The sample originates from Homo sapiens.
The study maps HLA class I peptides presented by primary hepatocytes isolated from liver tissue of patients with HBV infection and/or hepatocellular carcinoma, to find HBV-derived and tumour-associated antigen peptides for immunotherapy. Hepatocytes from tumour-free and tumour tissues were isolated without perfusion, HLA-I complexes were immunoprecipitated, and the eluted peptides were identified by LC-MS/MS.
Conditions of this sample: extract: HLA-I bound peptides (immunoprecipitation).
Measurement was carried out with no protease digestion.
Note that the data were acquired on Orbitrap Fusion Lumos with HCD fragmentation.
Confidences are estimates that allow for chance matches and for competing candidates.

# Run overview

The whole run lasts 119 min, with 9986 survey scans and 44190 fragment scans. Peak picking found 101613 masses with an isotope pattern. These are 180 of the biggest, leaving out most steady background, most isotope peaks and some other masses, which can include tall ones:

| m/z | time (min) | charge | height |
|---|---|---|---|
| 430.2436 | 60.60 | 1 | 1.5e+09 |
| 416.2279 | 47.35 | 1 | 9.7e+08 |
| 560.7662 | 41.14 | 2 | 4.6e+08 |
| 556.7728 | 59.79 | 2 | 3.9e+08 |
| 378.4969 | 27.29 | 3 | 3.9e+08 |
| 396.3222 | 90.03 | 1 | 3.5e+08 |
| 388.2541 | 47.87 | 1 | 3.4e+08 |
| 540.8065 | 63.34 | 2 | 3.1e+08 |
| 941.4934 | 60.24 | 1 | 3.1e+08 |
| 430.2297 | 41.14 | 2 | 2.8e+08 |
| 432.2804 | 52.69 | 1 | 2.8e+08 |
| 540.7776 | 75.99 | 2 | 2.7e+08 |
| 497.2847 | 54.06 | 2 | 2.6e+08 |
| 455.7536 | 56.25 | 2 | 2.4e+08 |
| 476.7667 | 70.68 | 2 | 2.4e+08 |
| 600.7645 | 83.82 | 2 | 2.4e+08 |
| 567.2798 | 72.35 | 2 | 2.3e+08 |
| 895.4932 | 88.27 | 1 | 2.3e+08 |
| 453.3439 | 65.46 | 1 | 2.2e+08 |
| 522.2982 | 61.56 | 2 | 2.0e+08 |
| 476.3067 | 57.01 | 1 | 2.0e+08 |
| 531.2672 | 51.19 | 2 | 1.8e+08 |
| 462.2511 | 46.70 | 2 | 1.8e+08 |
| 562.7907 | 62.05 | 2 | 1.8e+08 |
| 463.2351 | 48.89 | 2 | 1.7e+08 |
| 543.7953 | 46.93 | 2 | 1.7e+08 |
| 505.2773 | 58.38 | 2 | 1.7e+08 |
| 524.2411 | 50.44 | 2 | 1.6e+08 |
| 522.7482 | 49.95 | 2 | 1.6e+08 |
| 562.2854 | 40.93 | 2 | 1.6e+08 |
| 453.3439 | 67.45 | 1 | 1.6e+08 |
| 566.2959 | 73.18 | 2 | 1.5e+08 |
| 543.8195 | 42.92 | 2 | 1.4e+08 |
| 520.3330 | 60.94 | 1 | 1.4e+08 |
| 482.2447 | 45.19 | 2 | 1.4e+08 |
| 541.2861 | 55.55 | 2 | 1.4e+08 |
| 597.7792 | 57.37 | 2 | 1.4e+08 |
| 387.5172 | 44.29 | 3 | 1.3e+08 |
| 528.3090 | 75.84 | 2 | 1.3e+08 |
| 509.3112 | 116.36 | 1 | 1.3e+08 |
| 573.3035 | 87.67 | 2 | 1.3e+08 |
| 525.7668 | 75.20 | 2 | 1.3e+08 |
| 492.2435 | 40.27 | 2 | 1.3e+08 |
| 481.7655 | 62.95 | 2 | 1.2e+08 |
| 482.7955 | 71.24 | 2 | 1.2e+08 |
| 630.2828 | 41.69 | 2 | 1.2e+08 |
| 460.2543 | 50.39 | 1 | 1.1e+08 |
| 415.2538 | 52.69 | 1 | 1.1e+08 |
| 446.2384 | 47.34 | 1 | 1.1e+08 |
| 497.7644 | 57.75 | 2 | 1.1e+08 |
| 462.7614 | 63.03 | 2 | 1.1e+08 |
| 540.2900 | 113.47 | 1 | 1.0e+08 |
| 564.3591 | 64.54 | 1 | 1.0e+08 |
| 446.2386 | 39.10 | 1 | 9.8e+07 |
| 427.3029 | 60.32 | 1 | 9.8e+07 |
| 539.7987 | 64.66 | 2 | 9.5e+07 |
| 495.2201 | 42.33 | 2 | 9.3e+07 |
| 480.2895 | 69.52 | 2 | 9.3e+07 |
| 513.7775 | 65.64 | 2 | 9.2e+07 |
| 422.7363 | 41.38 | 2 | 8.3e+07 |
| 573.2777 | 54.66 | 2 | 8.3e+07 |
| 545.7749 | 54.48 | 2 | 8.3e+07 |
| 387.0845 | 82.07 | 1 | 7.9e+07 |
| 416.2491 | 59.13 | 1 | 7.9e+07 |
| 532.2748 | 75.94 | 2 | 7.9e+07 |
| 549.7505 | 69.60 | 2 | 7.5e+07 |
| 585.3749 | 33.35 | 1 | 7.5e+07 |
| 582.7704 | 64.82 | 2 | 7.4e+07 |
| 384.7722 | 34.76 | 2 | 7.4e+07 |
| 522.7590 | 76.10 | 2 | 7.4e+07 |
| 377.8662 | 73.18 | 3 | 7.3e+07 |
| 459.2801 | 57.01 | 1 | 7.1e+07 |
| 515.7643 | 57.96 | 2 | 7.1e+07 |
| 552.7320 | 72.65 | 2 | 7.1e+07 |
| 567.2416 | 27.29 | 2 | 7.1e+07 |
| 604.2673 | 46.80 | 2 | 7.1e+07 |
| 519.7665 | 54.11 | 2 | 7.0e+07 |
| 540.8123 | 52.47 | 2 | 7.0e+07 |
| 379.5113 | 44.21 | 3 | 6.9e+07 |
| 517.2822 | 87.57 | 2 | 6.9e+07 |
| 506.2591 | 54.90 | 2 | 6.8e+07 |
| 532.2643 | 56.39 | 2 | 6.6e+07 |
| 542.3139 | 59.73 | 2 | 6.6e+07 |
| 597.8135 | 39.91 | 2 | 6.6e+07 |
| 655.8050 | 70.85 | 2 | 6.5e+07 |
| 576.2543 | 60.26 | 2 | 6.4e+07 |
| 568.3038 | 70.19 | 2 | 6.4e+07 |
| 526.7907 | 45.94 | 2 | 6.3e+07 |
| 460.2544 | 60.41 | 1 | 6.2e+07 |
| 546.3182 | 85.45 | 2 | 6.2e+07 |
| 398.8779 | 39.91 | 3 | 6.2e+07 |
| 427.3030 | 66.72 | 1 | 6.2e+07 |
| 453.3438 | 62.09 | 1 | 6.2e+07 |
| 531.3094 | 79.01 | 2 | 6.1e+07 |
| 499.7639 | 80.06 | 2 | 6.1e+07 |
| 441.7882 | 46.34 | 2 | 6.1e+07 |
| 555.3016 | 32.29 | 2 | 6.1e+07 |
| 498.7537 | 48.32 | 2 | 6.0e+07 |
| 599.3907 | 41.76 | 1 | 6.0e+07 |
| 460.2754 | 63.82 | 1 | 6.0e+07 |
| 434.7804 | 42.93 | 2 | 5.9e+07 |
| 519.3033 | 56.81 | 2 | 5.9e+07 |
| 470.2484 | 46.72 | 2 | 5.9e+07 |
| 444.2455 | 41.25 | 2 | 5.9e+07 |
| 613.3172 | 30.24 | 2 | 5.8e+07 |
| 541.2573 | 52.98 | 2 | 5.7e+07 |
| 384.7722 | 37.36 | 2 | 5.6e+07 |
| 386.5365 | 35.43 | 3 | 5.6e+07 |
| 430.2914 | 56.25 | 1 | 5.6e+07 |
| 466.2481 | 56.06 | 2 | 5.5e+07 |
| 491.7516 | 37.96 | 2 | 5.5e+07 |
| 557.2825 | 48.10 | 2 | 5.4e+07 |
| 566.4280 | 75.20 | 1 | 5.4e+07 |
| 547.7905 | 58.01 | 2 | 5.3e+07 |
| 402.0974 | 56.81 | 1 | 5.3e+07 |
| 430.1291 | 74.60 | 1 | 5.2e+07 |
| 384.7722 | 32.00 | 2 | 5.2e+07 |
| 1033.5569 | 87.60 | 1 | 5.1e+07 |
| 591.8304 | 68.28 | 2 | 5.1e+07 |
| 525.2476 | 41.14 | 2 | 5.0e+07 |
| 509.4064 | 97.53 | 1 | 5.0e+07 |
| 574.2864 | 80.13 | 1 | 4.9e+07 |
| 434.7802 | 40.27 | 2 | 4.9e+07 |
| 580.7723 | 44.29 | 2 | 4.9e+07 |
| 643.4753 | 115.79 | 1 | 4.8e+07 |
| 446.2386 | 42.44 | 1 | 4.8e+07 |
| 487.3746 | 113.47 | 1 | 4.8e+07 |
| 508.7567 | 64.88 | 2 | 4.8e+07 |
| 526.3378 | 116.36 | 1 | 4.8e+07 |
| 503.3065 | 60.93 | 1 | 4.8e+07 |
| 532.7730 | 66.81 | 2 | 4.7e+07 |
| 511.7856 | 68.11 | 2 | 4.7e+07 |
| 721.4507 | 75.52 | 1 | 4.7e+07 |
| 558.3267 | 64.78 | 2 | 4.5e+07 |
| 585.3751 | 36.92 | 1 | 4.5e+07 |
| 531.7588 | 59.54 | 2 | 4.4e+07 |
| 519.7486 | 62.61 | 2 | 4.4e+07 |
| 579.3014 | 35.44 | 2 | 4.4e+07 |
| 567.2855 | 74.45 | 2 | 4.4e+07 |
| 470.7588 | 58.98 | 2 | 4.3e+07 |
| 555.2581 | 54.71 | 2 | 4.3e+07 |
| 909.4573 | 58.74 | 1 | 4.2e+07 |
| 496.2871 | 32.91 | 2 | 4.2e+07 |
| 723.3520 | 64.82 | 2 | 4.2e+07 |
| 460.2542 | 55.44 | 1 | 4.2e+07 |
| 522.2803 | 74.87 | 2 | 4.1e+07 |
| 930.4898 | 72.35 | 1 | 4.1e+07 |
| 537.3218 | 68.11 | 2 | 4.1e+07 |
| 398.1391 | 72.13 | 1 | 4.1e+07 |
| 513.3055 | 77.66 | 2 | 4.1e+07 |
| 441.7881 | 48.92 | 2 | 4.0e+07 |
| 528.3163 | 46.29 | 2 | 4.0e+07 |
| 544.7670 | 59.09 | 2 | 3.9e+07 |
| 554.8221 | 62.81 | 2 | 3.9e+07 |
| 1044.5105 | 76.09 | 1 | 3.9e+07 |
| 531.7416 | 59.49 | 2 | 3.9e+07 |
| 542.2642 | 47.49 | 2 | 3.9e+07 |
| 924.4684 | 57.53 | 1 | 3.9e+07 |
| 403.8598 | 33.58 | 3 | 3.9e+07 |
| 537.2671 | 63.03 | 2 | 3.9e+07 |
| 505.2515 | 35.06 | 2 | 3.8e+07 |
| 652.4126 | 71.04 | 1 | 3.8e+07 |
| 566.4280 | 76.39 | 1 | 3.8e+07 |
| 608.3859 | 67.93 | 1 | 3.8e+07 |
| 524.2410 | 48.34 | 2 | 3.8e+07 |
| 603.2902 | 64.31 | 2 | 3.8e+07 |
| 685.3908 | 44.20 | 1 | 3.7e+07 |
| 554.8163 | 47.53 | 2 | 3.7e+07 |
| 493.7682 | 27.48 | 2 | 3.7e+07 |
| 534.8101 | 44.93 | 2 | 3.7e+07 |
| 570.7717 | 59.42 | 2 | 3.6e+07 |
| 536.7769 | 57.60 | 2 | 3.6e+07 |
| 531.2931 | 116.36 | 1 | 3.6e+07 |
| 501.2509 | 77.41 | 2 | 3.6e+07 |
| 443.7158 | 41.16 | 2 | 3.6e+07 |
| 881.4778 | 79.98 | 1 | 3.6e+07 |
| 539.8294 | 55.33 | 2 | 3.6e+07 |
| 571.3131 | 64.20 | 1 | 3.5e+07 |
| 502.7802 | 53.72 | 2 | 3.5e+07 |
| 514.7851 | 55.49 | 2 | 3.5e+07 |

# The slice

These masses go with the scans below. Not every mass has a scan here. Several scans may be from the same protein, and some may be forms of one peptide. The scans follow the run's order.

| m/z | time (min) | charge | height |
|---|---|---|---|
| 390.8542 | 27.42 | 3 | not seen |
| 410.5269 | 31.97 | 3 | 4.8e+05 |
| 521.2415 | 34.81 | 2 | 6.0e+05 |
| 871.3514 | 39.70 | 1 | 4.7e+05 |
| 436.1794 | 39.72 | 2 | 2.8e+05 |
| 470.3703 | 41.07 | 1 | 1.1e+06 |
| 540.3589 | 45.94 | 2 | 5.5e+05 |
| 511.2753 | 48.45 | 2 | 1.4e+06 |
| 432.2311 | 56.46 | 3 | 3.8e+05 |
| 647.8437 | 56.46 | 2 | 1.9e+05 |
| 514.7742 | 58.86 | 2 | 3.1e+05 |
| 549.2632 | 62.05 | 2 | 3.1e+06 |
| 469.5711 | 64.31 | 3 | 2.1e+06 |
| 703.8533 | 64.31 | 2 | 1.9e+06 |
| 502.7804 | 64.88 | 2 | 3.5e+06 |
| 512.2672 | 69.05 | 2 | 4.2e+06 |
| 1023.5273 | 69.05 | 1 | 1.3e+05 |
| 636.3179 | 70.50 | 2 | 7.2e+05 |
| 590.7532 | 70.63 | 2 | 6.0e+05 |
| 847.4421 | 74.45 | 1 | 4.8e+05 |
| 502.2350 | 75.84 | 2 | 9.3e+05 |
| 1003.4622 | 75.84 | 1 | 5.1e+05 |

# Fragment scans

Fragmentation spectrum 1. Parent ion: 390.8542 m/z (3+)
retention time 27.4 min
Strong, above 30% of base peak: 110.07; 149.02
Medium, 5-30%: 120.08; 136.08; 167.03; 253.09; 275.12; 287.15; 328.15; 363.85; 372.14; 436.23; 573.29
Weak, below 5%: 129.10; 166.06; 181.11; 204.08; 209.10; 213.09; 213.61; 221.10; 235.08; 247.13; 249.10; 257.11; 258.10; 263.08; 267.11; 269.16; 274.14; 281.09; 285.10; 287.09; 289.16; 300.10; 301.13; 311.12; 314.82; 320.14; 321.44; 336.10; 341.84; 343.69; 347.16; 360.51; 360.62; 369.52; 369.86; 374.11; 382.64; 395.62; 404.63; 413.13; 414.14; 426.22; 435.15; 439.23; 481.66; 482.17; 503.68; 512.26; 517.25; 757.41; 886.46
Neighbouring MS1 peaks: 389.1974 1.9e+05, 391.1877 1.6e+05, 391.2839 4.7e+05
Rank 1: M(ox)HEALHNRF 0.99
Assignments: 110.07 [imm H], 120.08 [imm F], 221.10 [b2-CH4SO], 285.10 [b2], 287.15 [y4++], 341.84 [y8+++], 343.69 [y5++], 369.52 [precursor-CH4SO+++], 369.86 [precursor-CH4SO+++ 13C], 414.14 [b3], 436.23 [y3], 512.26 [y8++], 573.29 [y4], 757.41 [y6], 886.46 [y7]

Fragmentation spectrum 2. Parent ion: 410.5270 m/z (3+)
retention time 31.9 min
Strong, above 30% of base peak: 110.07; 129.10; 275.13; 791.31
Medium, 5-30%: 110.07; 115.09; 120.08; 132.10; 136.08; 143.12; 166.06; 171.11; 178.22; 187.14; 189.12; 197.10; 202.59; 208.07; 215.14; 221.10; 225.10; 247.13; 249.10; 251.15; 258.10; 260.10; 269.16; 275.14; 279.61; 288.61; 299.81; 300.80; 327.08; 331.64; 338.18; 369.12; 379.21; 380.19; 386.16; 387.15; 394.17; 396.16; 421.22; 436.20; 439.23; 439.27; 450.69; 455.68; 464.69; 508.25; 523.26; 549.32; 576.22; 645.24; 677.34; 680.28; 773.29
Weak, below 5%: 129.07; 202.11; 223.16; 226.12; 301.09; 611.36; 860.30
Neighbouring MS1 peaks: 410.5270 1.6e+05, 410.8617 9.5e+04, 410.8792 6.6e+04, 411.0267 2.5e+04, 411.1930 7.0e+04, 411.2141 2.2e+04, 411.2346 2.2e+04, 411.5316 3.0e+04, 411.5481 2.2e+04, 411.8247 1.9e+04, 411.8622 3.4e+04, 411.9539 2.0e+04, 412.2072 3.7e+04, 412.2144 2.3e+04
Rank 1: HHEDGSQHIGL 0.99
Assignments: 110.07 [imm H], 132.10 [y1], 171.11 [y2-H2O], 189.12 [y2], 202.59 [b3++], 223.16 [int HI-CO], 247.13 [a2], 251.15 [int HI], 260.10 [b4++], 275.13 [b2], 279.61 [b5-H2O++], 288.61 [b5++], 379.21 [int QHI], 386.16 [b3-H2O], 387.15 [b7-H2O++], 396.16 [b7++], 439.27 [y4], 455.68 [b8-H2O++], 464.69 [b8++], 576.22 [b5], 645.24 [b6-H2O], 773.29 [b7-H2O], 791.31 [b7]

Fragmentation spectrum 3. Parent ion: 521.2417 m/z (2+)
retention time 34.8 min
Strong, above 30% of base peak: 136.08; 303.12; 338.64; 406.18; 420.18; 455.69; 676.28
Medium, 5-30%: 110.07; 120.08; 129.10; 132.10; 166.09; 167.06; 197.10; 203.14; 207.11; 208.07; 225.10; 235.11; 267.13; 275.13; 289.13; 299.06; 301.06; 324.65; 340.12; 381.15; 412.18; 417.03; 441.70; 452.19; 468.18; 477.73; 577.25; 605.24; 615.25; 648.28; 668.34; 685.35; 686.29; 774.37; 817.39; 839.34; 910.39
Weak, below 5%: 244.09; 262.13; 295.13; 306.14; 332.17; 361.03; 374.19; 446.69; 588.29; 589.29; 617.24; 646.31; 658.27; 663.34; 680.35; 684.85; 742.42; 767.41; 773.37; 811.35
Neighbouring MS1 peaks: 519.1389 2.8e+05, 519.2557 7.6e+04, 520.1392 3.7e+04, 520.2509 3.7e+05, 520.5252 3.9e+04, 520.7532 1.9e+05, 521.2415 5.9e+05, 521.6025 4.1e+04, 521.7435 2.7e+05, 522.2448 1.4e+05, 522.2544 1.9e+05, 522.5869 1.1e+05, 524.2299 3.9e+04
Rank 1: SHDQHAYAL 0.99
Assignments: 110.07 [imm H], 132.10 [y1], 136.08 [imm Y], 197.10 [a2], 203.14 [y2], 207.11 [int AY-CO], 225.10 [b2], 235.11 [int AY], 244.09 [int DQ], 303.12 [b5++], 306.14 [int AYA], 338.64 [b6++], 340.12 [b3], 381.15 [int HDQ], 420.18 [b7++], 446.69 [b8-H2O++], 452.19 [int DQHA], 455.69 [b8++], 468.18 [b4], 477.73 [y8++], 577.25 [a5], 605.24 [b5], 648.28 [a6], 658.27 [b6-H2O], 676.28 [b6], 811.35 [a7], 817.39 [y7], 839.34 [b7], 910.39 [b8]

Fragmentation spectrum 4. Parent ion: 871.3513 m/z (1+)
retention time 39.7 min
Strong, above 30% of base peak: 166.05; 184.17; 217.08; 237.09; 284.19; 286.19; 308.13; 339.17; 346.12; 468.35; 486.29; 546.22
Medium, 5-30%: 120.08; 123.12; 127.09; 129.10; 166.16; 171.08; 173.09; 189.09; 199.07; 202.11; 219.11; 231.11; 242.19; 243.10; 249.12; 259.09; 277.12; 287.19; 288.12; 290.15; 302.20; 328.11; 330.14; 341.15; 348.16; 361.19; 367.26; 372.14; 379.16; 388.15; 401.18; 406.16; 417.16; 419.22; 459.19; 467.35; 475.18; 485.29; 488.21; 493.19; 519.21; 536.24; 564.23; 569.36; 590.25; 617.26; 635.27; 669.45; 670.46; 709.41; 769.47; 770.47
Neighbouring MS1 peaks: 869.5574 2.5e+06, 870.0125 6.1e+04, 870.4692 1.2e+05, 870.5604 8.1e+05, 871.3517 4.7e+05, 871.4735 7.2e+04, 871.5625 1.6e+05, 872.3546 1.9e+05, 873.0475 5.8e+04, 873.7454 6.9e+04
Rank 1: SEEFAAAM(ox) 0.99
Assignments: 120.08 [imm F], 166.05 [y1], 173.09 [y2-CH4SO], 189.09 [a2], 217.08 [b2], 237.09 [y2], 290.15 [int FAA], 308.13 [y3], 330.14 [int EFA-H2O], 346.12 [b3], 348.16 [int EFA], 361.19 [int FAAA], 379.16 [y4], 388.15 [int EEF-H2O], 406.16 [int EEF], 475.18 [b4-H2O], 493.19 [b4], 536.24 [a5], 546.22 [b5-H2O], 564.23 [b5], 617.26 [b6-H2O], 635.27 [b6]

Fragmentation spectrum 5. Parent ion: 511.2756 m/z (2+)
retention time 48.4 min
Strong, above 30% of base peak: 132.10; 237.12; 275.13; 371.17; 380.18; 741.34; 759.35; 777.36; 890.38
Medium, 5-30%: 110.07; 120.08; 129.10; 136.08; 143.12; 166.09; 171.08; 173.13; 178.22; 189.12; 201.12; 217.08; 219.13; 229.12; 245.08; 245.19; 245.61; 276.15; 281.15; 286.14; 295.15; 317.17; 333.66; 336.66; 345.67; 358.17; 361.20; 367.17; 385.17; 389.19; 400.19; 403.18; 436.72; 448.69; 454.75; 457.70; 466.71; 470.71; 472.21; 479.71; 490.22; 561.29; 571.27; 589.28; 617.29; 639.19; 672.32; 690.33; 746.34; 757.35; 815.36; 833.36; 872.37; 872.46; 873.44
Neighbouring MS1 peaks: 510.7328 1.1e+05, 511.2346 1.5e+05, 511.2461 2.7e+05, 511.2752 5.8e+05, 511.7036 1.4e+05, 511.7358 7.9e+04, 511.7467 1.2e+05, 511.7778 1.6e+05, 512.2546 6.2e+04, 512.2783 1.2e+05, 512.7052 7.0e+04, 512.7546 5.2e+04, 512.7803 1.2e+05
Rank 1: HHQSVTSLL 0.99
Assignments: 110.07 [imm H], 132.10 [y1], 173.13 [int VT-CO], 201.12 [int VT], 245.19 [y2], 245.61 [b4++], 275.13 [b2], 286.14 [b5-H2O++], 295.15 [b5++], 336.66 [b6-H2O++], 345.67 [b6++], 380.18 [b7-H2O++], 385.17 [b3-H2O], 389.19 [b7++], 403.18 [b3], 436.72 [b8-H2O++], 472.21 [b4-H2O], 490.22 [b4], 561.29 [a5], 571.27 [b5-H2O], 589.28 [b5], 672.32 [b6-H2O], 690.33 [b6], 759.35 [b7-H2O], 777.36 [b7]

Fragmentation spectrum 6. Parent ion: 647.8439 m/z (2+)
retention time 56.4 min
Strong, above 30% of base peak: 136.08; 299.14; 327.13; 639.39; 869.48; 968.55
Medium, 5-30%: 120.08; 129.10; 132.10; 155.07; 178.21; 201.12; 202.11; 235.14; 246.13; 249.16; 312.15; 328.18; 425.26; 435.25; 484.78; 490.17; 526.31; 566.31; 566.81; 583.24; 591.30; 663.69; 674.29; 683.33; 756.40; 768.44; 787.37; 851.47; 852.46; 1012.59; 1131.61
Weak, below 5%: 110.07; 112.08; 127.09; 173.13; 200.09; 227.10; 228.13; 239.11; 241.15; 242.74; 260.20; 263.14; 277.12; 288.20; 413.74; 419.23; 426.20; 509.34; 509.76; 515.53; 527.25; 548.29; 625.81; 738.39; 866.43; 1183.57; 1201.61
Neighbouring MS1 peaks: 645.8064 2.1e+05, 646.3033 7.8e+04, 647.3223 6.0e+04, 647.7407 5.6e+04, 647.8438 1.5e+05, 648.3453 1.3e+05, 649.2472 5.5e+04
Rank 1: YYVTELTHRI 0.99
Assignments: 110.07 [imm H], 132.10 [y1], 136.08 [imm Y], 173.13 [int VT-CO], 201.12 [int VT], 235.14 [int YV-CO], 239.11 [int TH], 263.14 [int YV], 288.20 [y2], 299.14 [a2], 327.13 [b2], 425.26 [y3], 426.20 [b3], 435.25 [y7++], 484.78 [y8++], 526.31 [y4], 527.25 [b4], 566.31 [y9++], 639.39 [y5], 768.44 [y6], 851.47 [y7-H2O], 852.46 [y7-NH3], 869.48 [y7], 968.55 [y8], 1131.61 [y9]

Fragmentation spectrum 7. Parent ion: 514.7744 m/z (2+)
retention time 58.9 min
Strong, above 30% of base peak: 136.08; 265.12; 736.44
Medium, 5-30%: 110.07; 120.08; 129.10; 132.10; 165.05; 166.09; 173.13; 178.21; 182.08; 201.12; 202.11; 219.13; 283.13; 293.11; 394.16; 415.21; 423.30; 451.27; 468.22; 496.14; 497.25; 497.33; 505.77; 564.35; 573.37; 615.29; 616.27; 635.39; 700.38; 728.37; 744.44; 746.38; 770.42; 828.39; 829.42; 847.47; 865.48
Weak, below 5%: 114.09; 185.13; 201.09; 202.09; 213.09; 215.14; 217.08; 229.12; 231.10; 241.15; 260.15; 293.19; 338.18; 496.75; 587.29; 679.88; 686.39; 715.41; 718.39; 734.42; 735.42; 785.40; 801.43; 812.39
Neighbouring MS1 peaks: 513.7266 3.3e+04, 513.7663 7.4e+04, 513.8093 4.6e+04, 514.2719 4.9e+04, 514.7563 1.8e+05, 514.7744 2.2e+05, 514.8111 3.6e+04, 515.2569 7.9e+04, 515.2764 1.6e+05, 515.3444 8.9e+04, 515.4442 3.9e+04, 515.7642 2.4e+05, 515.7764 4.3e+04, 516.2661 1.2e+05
Rank 1: YETAILRY 0.99
Assignments: 136.08 [imm Y], 182.08 [y1], 185.13 [int AI], 213.09 [int ET-H2O], 231.10 [int ET], 265.12 [a2], 293.11 [b2], 338.18 [y2], 394.16 [b3], 451.27 [y3], 505.77 [precursor-H2O++], 564.35 [y4], 635.39 [y5], 736.44 [y6], 847.47 [b7], 865.48 [y7]

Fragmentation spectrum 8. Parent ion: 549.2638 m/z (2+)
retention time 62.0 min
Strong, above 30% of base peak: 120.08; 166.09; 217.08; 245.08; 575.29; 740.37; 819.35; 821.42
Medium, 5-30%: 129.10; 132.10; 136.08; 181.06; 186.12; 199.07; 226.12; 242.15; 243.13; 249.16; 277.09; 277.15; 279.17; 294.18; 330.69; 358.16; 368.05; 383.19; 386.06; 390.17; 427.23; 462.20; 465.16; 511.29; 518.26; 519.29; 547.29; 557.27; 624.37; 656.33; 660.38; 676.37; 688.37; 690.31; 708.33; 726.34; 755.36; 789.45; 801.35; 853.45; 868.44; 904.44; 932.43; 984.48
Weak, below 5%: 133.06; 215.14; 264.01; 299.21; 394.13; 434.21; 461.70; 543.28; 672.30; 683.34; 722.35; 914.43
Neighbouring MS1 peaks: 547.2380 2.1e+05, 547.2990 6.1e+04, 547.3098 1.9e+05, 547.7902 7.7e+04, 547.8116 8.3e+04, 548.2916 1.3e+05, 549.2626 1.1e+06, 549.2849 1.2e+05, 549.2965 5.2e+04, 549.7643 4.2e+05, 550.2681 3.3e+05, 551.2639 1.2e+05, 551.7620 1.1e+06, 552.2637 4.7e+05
Rank 1: DEIGKM(ox)ELF 0.99
Assignments: 120.08 [imm F], 166.09 [y1], 186.12 [int GK], 215.14 [int EI-CO], 217.08 [a2], 243.13 [int EI], 245.08 [b2], 277.09 [int M(ox)E], 279.17 [y2], 299.21 [int IGK], 358.16 [b3], 390.17 [int M(ox)EL], 427.23 [y7++], 462.20 [int GKM(ox)E], 518.26 [int KM(ox)EL], 543.28 [b5], 672.30 [b6-H2O], 676.37 [y6-CH4SO], 683.34 [y5], 690.31 [b6], 722.35 [y6-H2O], 740.37 [y6], 755.36 [b7-CH4SO], 789.45 [y7-CH4SO], 801.35 [b7-H2O], 819.35 [b7], 853.45 [y7], 868.44 [b8-CH4SO], 904.44 [a8], 914.43 [b8-H2O], 932.43 [b8]

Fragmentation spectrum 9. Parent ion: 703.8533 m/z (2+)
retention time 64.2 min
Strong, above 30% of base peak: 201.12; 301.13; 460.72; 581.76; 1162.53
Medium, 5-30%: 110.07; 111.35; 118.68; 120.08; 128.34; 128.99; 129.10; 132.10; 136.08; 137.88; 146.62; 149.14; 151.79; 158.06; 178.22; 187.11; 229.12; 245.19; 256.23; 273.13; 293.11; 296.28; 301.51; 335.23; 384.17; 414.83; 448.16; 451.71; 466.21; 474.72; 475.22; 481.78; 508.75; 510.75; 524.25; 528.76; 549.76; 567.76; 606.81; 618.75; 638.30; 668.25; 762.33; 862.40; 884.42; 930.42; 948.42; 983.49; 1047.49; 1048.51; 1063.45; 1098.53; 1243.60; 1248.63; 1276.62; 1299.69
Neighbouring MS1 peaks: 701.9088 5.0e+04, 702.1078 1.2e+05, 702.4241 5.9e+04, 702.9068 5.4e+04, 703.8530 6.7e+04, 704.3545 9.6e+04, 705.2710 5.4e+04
Rank 1: YHM(ox)KADSVVDLL 0.99
Assignments: 110.07 [imm H], 132.10 [y1], 136.08 [imm Y], 187.11 [int SV], 201.12 [int DL-CO], 229.12 [int DL], 245.19 [y2], 273.13 [a2], 301.13 [b2], 384.17 [b3-CH4SO], 448.16 [b3], 474.72 [b8++], 475.22 [b8++ 13C], 524.25 [b9++], 581.76 [b10++], 638.30 [b11++], 762.33 [b6], 930.42 [b8-H2O], 948.42 [b8], 983.49 [b9-CH4SO], 1047.49 [b9], 1098.53 [b10-CH4SO], 1162.53 [b10]

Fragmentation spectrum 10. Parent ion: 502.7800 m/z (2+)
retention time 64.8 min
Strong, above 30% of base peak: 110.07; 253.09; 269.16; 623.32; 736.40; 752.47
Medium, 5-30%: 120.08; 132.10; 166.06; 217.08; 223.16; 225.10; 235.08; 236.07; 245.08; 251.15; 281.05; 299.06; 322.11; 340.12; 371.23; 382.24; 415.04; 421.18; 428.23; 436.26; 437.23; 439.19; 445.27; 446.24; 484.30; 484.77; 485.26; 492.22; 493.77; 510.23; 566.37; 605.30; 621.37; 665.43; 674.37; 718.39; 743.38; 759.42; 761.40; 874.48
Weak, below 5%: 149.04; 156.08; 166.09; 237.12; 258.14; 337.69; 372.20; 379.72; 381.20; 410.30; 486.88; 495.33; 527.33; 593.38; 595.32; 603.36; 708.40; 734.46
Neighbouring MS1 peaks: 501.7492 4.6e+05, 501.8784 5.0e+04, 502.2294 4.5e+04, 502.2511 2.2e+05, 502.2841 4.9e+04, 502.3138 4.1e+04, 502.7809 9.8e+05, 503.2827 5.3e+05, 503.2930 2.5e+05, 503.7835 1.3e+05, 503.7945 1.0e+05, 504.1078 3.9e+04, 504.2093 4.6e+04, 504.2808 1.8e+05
Rank 1: DHSVALLHL 0.99
Assignments: 110.07 [imm H], 132.10 [y1], 225.10 [a2], 235.08 [b2-H2O], 251.15 [y2-H2O], 253.09 [b2], 258.14 [int SVA], 269.16 [y2], 322.11 [b3-H2O], 340.12 [b3], 371.23 [int SVAL], 382.24 [y3], 421.18 [b4-H2O], 428.23 [b8-H2O++], 436.26 [y8-H2O++], 437.23 [b8++], 439.19 [b4], 445.27 [y8++], 492.22 [b5-H2O], 493.77 [precursor-H2O++], 495.33 [y4], 510.23 [b5], 566.37 [y5], 595.32 [a6], 605.30 [b6-H2O], 623.32 [b6], 665.43 [y6], 708.40 [a7], 718.39 [b7-H2O], 734.46 [y7-H2O], 736.40 [b7], 752.47 [y7]
Likely co-fragmented peptide: TRIGVM(ox)SLI, 2+, precursor 503.29. Ions: 527.33 [b5], 674.37 [b6], 761.40 [b7], 874.48 [b8]

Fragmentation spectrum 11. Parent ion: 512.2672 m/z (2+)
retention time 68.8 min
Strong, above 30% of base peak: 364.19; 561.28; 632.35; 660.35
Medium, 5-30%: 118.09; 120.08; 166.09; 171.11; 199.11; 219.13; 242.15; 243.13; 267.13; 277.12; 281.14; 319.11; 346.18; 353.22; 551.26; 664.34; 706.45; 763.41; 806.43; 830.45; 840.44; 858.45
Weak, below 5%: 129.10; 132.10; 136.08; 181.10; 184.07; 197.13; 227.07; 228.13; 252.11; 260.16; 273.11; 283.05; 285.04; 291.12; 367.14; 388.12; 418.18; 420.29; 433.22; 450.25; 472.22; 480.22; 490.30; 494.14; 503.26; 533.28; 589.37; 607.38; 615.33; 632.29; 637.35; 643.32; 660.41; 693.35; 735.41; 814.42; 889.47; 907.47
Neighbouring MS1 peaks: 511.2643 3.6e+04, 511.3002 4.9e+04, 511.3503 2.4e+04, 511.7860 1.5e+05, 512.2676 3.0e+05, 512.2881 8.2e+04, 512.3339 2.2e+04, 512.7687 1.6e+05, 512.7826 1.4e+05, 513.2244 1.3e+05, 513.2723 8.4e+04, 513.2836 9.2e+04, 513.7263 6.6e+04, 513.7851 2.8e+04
Rank 1: REFQVPTF 0.90
Assignments: 120.08 [imm F], 166.09 [y1], 171.11 [int PT-CO], 181.10 [int PT-H2O], 197.13 [int VP], 199.11 [int PT], 228.13 [int QV], 267.13 [y2], 277.12 [int EF], 281.14 [b4++], 346.18 [y3-H2O], 364.19 [y3], 433.22 [b3], 503.26 [precursor-H2O++], 533.28 [a4], 561.28 [b4], 632.35 [a5], 643.32 [b5-NH3], 660.35 [b5], 830.45 [a7], 840.44 [b7-H2O], 858.45 [b7]

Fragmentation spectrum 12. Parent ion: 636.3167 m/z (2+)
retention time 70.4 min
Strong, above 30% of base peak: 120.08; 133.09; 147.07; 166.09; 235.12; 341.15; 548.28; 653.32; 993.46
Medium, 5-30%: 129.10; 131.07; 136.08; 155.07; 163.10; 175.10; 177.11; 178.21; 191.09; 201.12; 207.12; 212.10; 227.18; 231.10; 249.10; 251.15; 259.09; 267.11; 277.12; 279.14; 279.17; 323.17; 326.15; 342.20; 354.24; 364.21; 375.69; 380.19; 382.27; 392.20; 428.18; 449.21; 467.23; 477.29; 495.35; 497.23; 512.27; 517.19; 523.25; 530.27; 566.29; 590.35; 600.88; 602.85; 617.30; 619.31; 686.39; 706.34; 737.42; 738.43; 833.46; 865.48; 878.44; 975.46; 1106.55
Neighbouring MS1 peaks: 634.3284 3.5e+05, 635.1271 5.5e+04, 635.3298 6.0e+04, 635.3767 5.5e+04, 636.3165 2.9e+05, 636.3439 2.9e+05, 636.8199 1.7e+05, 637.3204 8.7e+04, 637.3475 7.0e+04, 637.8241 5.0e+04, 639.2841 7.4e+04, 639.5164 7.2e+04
Rank 1: EHISVSPAGDLF 0.99
Assignments: 120.08 [imm F], 166.09 [y1], 201.12 [int IS], 249.10 [b2-H2O], 251.15 [int HI], 267.11 [b2], 279.17 [y2], 341.15 [int PAGD], 375.69 [b7++], 380.19 [b3], 449.21 [b4-H2O], 467.23 [b4], 497.23 [b10++], 548.28 [b5-H2O], 566.29 [b5], 619.31 [y6], 653.32 [b6], 706.34 [y7], 878.44 [b9], 975.46 [b10-H2O], 993.46 [b10], 1106.55 [b11]

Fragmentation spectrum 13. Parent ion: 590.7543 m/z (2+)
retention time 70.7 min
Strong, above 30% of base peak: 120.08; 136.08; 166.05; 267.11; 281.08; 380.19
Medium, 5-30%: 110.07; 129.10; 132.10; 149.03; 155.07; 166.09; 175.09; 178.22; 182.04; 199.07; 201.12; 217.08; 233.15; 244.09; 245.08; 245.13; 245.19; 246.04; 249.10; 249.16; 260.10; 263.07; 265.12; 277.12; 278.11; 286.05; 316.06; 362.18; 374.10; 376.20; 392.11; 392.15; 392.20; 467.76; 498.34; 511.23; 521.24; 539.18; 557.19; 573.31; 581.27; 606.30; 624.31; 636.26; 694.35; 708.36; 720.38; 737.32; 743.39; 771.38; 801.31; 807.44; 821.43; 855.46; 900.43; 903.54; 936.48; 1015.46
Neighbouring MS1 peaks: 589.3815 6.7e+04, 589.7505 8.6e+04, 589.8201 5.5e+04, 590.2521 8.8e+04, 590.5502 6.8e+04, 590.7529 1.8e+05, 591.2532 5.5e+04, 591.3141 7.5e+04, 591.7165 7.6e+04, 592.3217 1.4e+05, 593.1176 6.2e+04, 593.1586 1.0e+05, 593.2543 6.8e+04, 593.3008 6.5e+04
Rank 1: EHIPFFEDM(ox) 0.99
Assignments: 110.07 [imm H], 120.08 [imm F], 166.05 [y1], 217.08 [y2-CH4SO], 245.08 [int ED], 245.13 [int PF], 249.10 [b2-H2O], 263.07 [y2-H2O], 267.11 [b2], 277.12 [int FE], 281.08 [y2], 362.18 [b3-H2O], 380.19 [b3], 392.11 [y3-H2O], 392.15 [int FED], 392.20 [int PFF], 521.24 [int PFFE], 539.18 [y4-H2O], 557.19 [y4], 606.30 [b5-H2O], 624.31 [b5], 636.26 [int PFFED], 737.32 [y6-CH4SO], 771.38 [b6], 801.31 [y6], 900.43 [b7], 1015.46 [b8]

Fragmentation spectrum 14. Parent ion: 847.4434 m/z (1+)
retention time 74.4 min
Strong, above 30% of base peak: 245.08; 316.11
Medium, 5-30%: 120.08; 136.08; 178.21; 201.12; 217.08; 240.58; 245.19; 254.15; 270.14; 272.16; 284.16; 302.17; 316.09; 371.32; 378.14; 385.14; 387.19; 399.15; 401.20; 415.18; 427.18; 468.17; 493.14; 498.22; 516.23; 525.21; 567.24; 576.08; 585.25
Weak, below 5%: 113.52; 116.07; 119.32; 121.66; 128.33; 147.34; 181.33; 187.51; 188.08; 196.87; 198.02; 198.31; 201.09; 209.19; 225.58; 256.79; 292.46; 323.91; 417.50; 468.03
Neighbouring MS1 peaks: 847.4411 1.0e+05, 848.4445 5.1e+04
Rank 1: DEAVTSLL 0.99
Assignments: 201.09 [int EA], 201.12 [int VT], 217.08 [a2], 245.08 [b2], 245.19 [y2], 254.15 [int AVT-H2O], 272.16 [int AVT], 284.16 [int TSL-H2O], 302.17 [int TSL], 316.11 [b3], 387.19 [a4], 401.20 [int EAVT], 415.18 [b4], 498.22 [b5-H2O], 516.23 [b5], 585.25 [b6-H2O]

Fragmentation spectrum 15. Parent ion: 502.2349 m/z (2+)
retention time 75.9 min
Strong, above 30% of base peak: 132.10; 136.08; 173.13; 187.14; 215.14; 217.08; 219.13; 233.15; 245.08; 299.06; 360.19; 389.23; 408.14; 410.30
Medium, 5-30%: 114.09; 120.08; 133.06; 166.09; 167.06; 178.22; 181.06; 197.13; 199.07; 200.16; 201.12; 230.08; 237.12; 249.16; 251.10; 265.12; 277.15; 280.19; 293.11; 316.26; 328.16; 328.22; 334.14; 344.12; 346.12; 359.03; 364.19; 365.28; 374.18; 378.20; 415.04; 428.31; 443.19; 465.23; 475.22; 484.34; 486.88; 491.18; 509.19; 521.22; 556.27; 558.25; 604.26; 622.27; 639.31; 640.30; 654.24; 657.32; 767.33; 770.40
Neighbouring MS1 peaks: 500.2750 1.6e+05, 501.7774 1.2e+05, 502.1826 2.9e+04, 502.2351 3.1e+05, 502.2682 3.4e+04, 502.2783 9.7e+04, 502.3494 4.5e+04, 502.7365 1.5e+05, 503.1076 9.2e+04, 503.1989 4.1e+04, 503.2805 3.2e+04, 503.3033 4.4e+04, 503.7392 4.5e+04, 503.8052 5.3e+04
Rank 1: DEYLTYSL 0.99
Assignments: 114.09 [y1-H2O], 132.10 [y1], 136.08 [imm Y], 201.12 [y2-H2O], 217.08 [a2], 219.13 [y2], 245.08 [b2], 360.19 [int YLT-H2O], 364.19 [y3-H2O], 378.20 [int YLT], 408.14 [b3], 465.23 [y4-H2O], 521.22 [b4], 604.26 [b5-H2O], 622.27 [b5], 767.33 [b6-H2O]

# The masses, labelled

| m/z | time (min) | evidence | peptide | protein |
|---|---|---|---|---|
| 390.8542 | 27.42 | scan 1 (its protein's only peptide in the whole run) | M(ox)HEALHNRF | IGHG3 (rests on one peptide) |
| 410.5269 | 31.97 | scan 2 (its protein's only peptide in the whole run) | HHEDGSQHIGL | TSEN2 (rests on one peptide) |
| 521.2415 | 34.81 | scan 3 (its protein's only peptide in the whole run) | SHDQHAYAL | AASDH (rests on one peptide) |
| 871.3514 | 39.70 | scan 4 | SEEFAAAM(ox) | APOB |
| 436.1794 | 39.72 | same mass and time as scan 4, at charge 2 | SEEFAAAM(ox) | APOB |
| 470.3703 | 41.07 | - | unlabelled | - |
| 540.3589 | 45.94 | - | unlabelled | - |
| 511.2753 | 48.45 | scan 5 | HHQSVTSLL | WDR72 |
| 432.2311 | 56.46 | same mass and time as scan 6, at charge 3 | YYVTELTHRI | GBP1 (or a close relative) |
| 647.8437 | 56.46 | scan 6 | YYVTELTHRI | GBP1 (or a close relative) |
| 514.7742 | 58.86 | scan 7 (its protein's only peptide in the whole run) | YETAILRY | TTC12 (rests on one peptide) |
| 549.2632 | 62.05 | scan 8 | DEIGKM(ox)ELF | NTPCR |
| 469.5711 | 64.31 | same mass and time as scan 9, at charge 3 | YHM(ox)KADSVVDLL | APOB |
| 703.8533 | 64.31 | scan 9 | YHM(ox)KADSVVDLL | APOB |
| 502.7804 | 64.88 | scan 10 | DHSVALLHL | WDR72 |
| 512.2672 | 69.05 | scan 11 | REFQVPTF | APOB |
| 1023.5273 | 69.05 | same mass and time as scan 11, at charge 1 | REFQVPTF | APOB |
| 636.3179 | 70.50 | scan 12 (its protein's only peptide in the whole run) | EHISVSPAGDLF | WDR75 (rests on one peptide) |
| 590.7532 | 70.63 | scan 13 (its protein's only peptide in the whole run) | EHIPFFEDM(ox) | SERINC5 (rests on one peptide) |
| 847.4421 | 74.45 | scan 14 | DEAVTSLL | APOB |
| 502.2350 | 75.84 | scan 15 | DEYLTYSL | GBP1 |
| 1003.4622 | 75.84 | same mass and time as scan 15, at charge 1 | DEYLTYSL | GBP1 |

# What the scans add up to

- Scans 4, 9, 11 and 14: 4 peptides of Apolipoprotein B-100 (APOB, P04114). These scans cover residues 119-126, 360-367, 1333-1340 and 1389-1400 of its 4563 residues.
- Scans 5 and 10: 2 peptides of WD repeat-containing protein 72 (WDR72, Q3MJ13). These scans cover residues 460-468 and 536-544 of its 1102 residues.
- Scans 6 and 15: 2 peptides of Guanylate-binding protein 1 (GBP1, P32455). These scans cover residues 143-152 and 199-206 of its 592 residues. 1 of the peptides could also come from a close relative.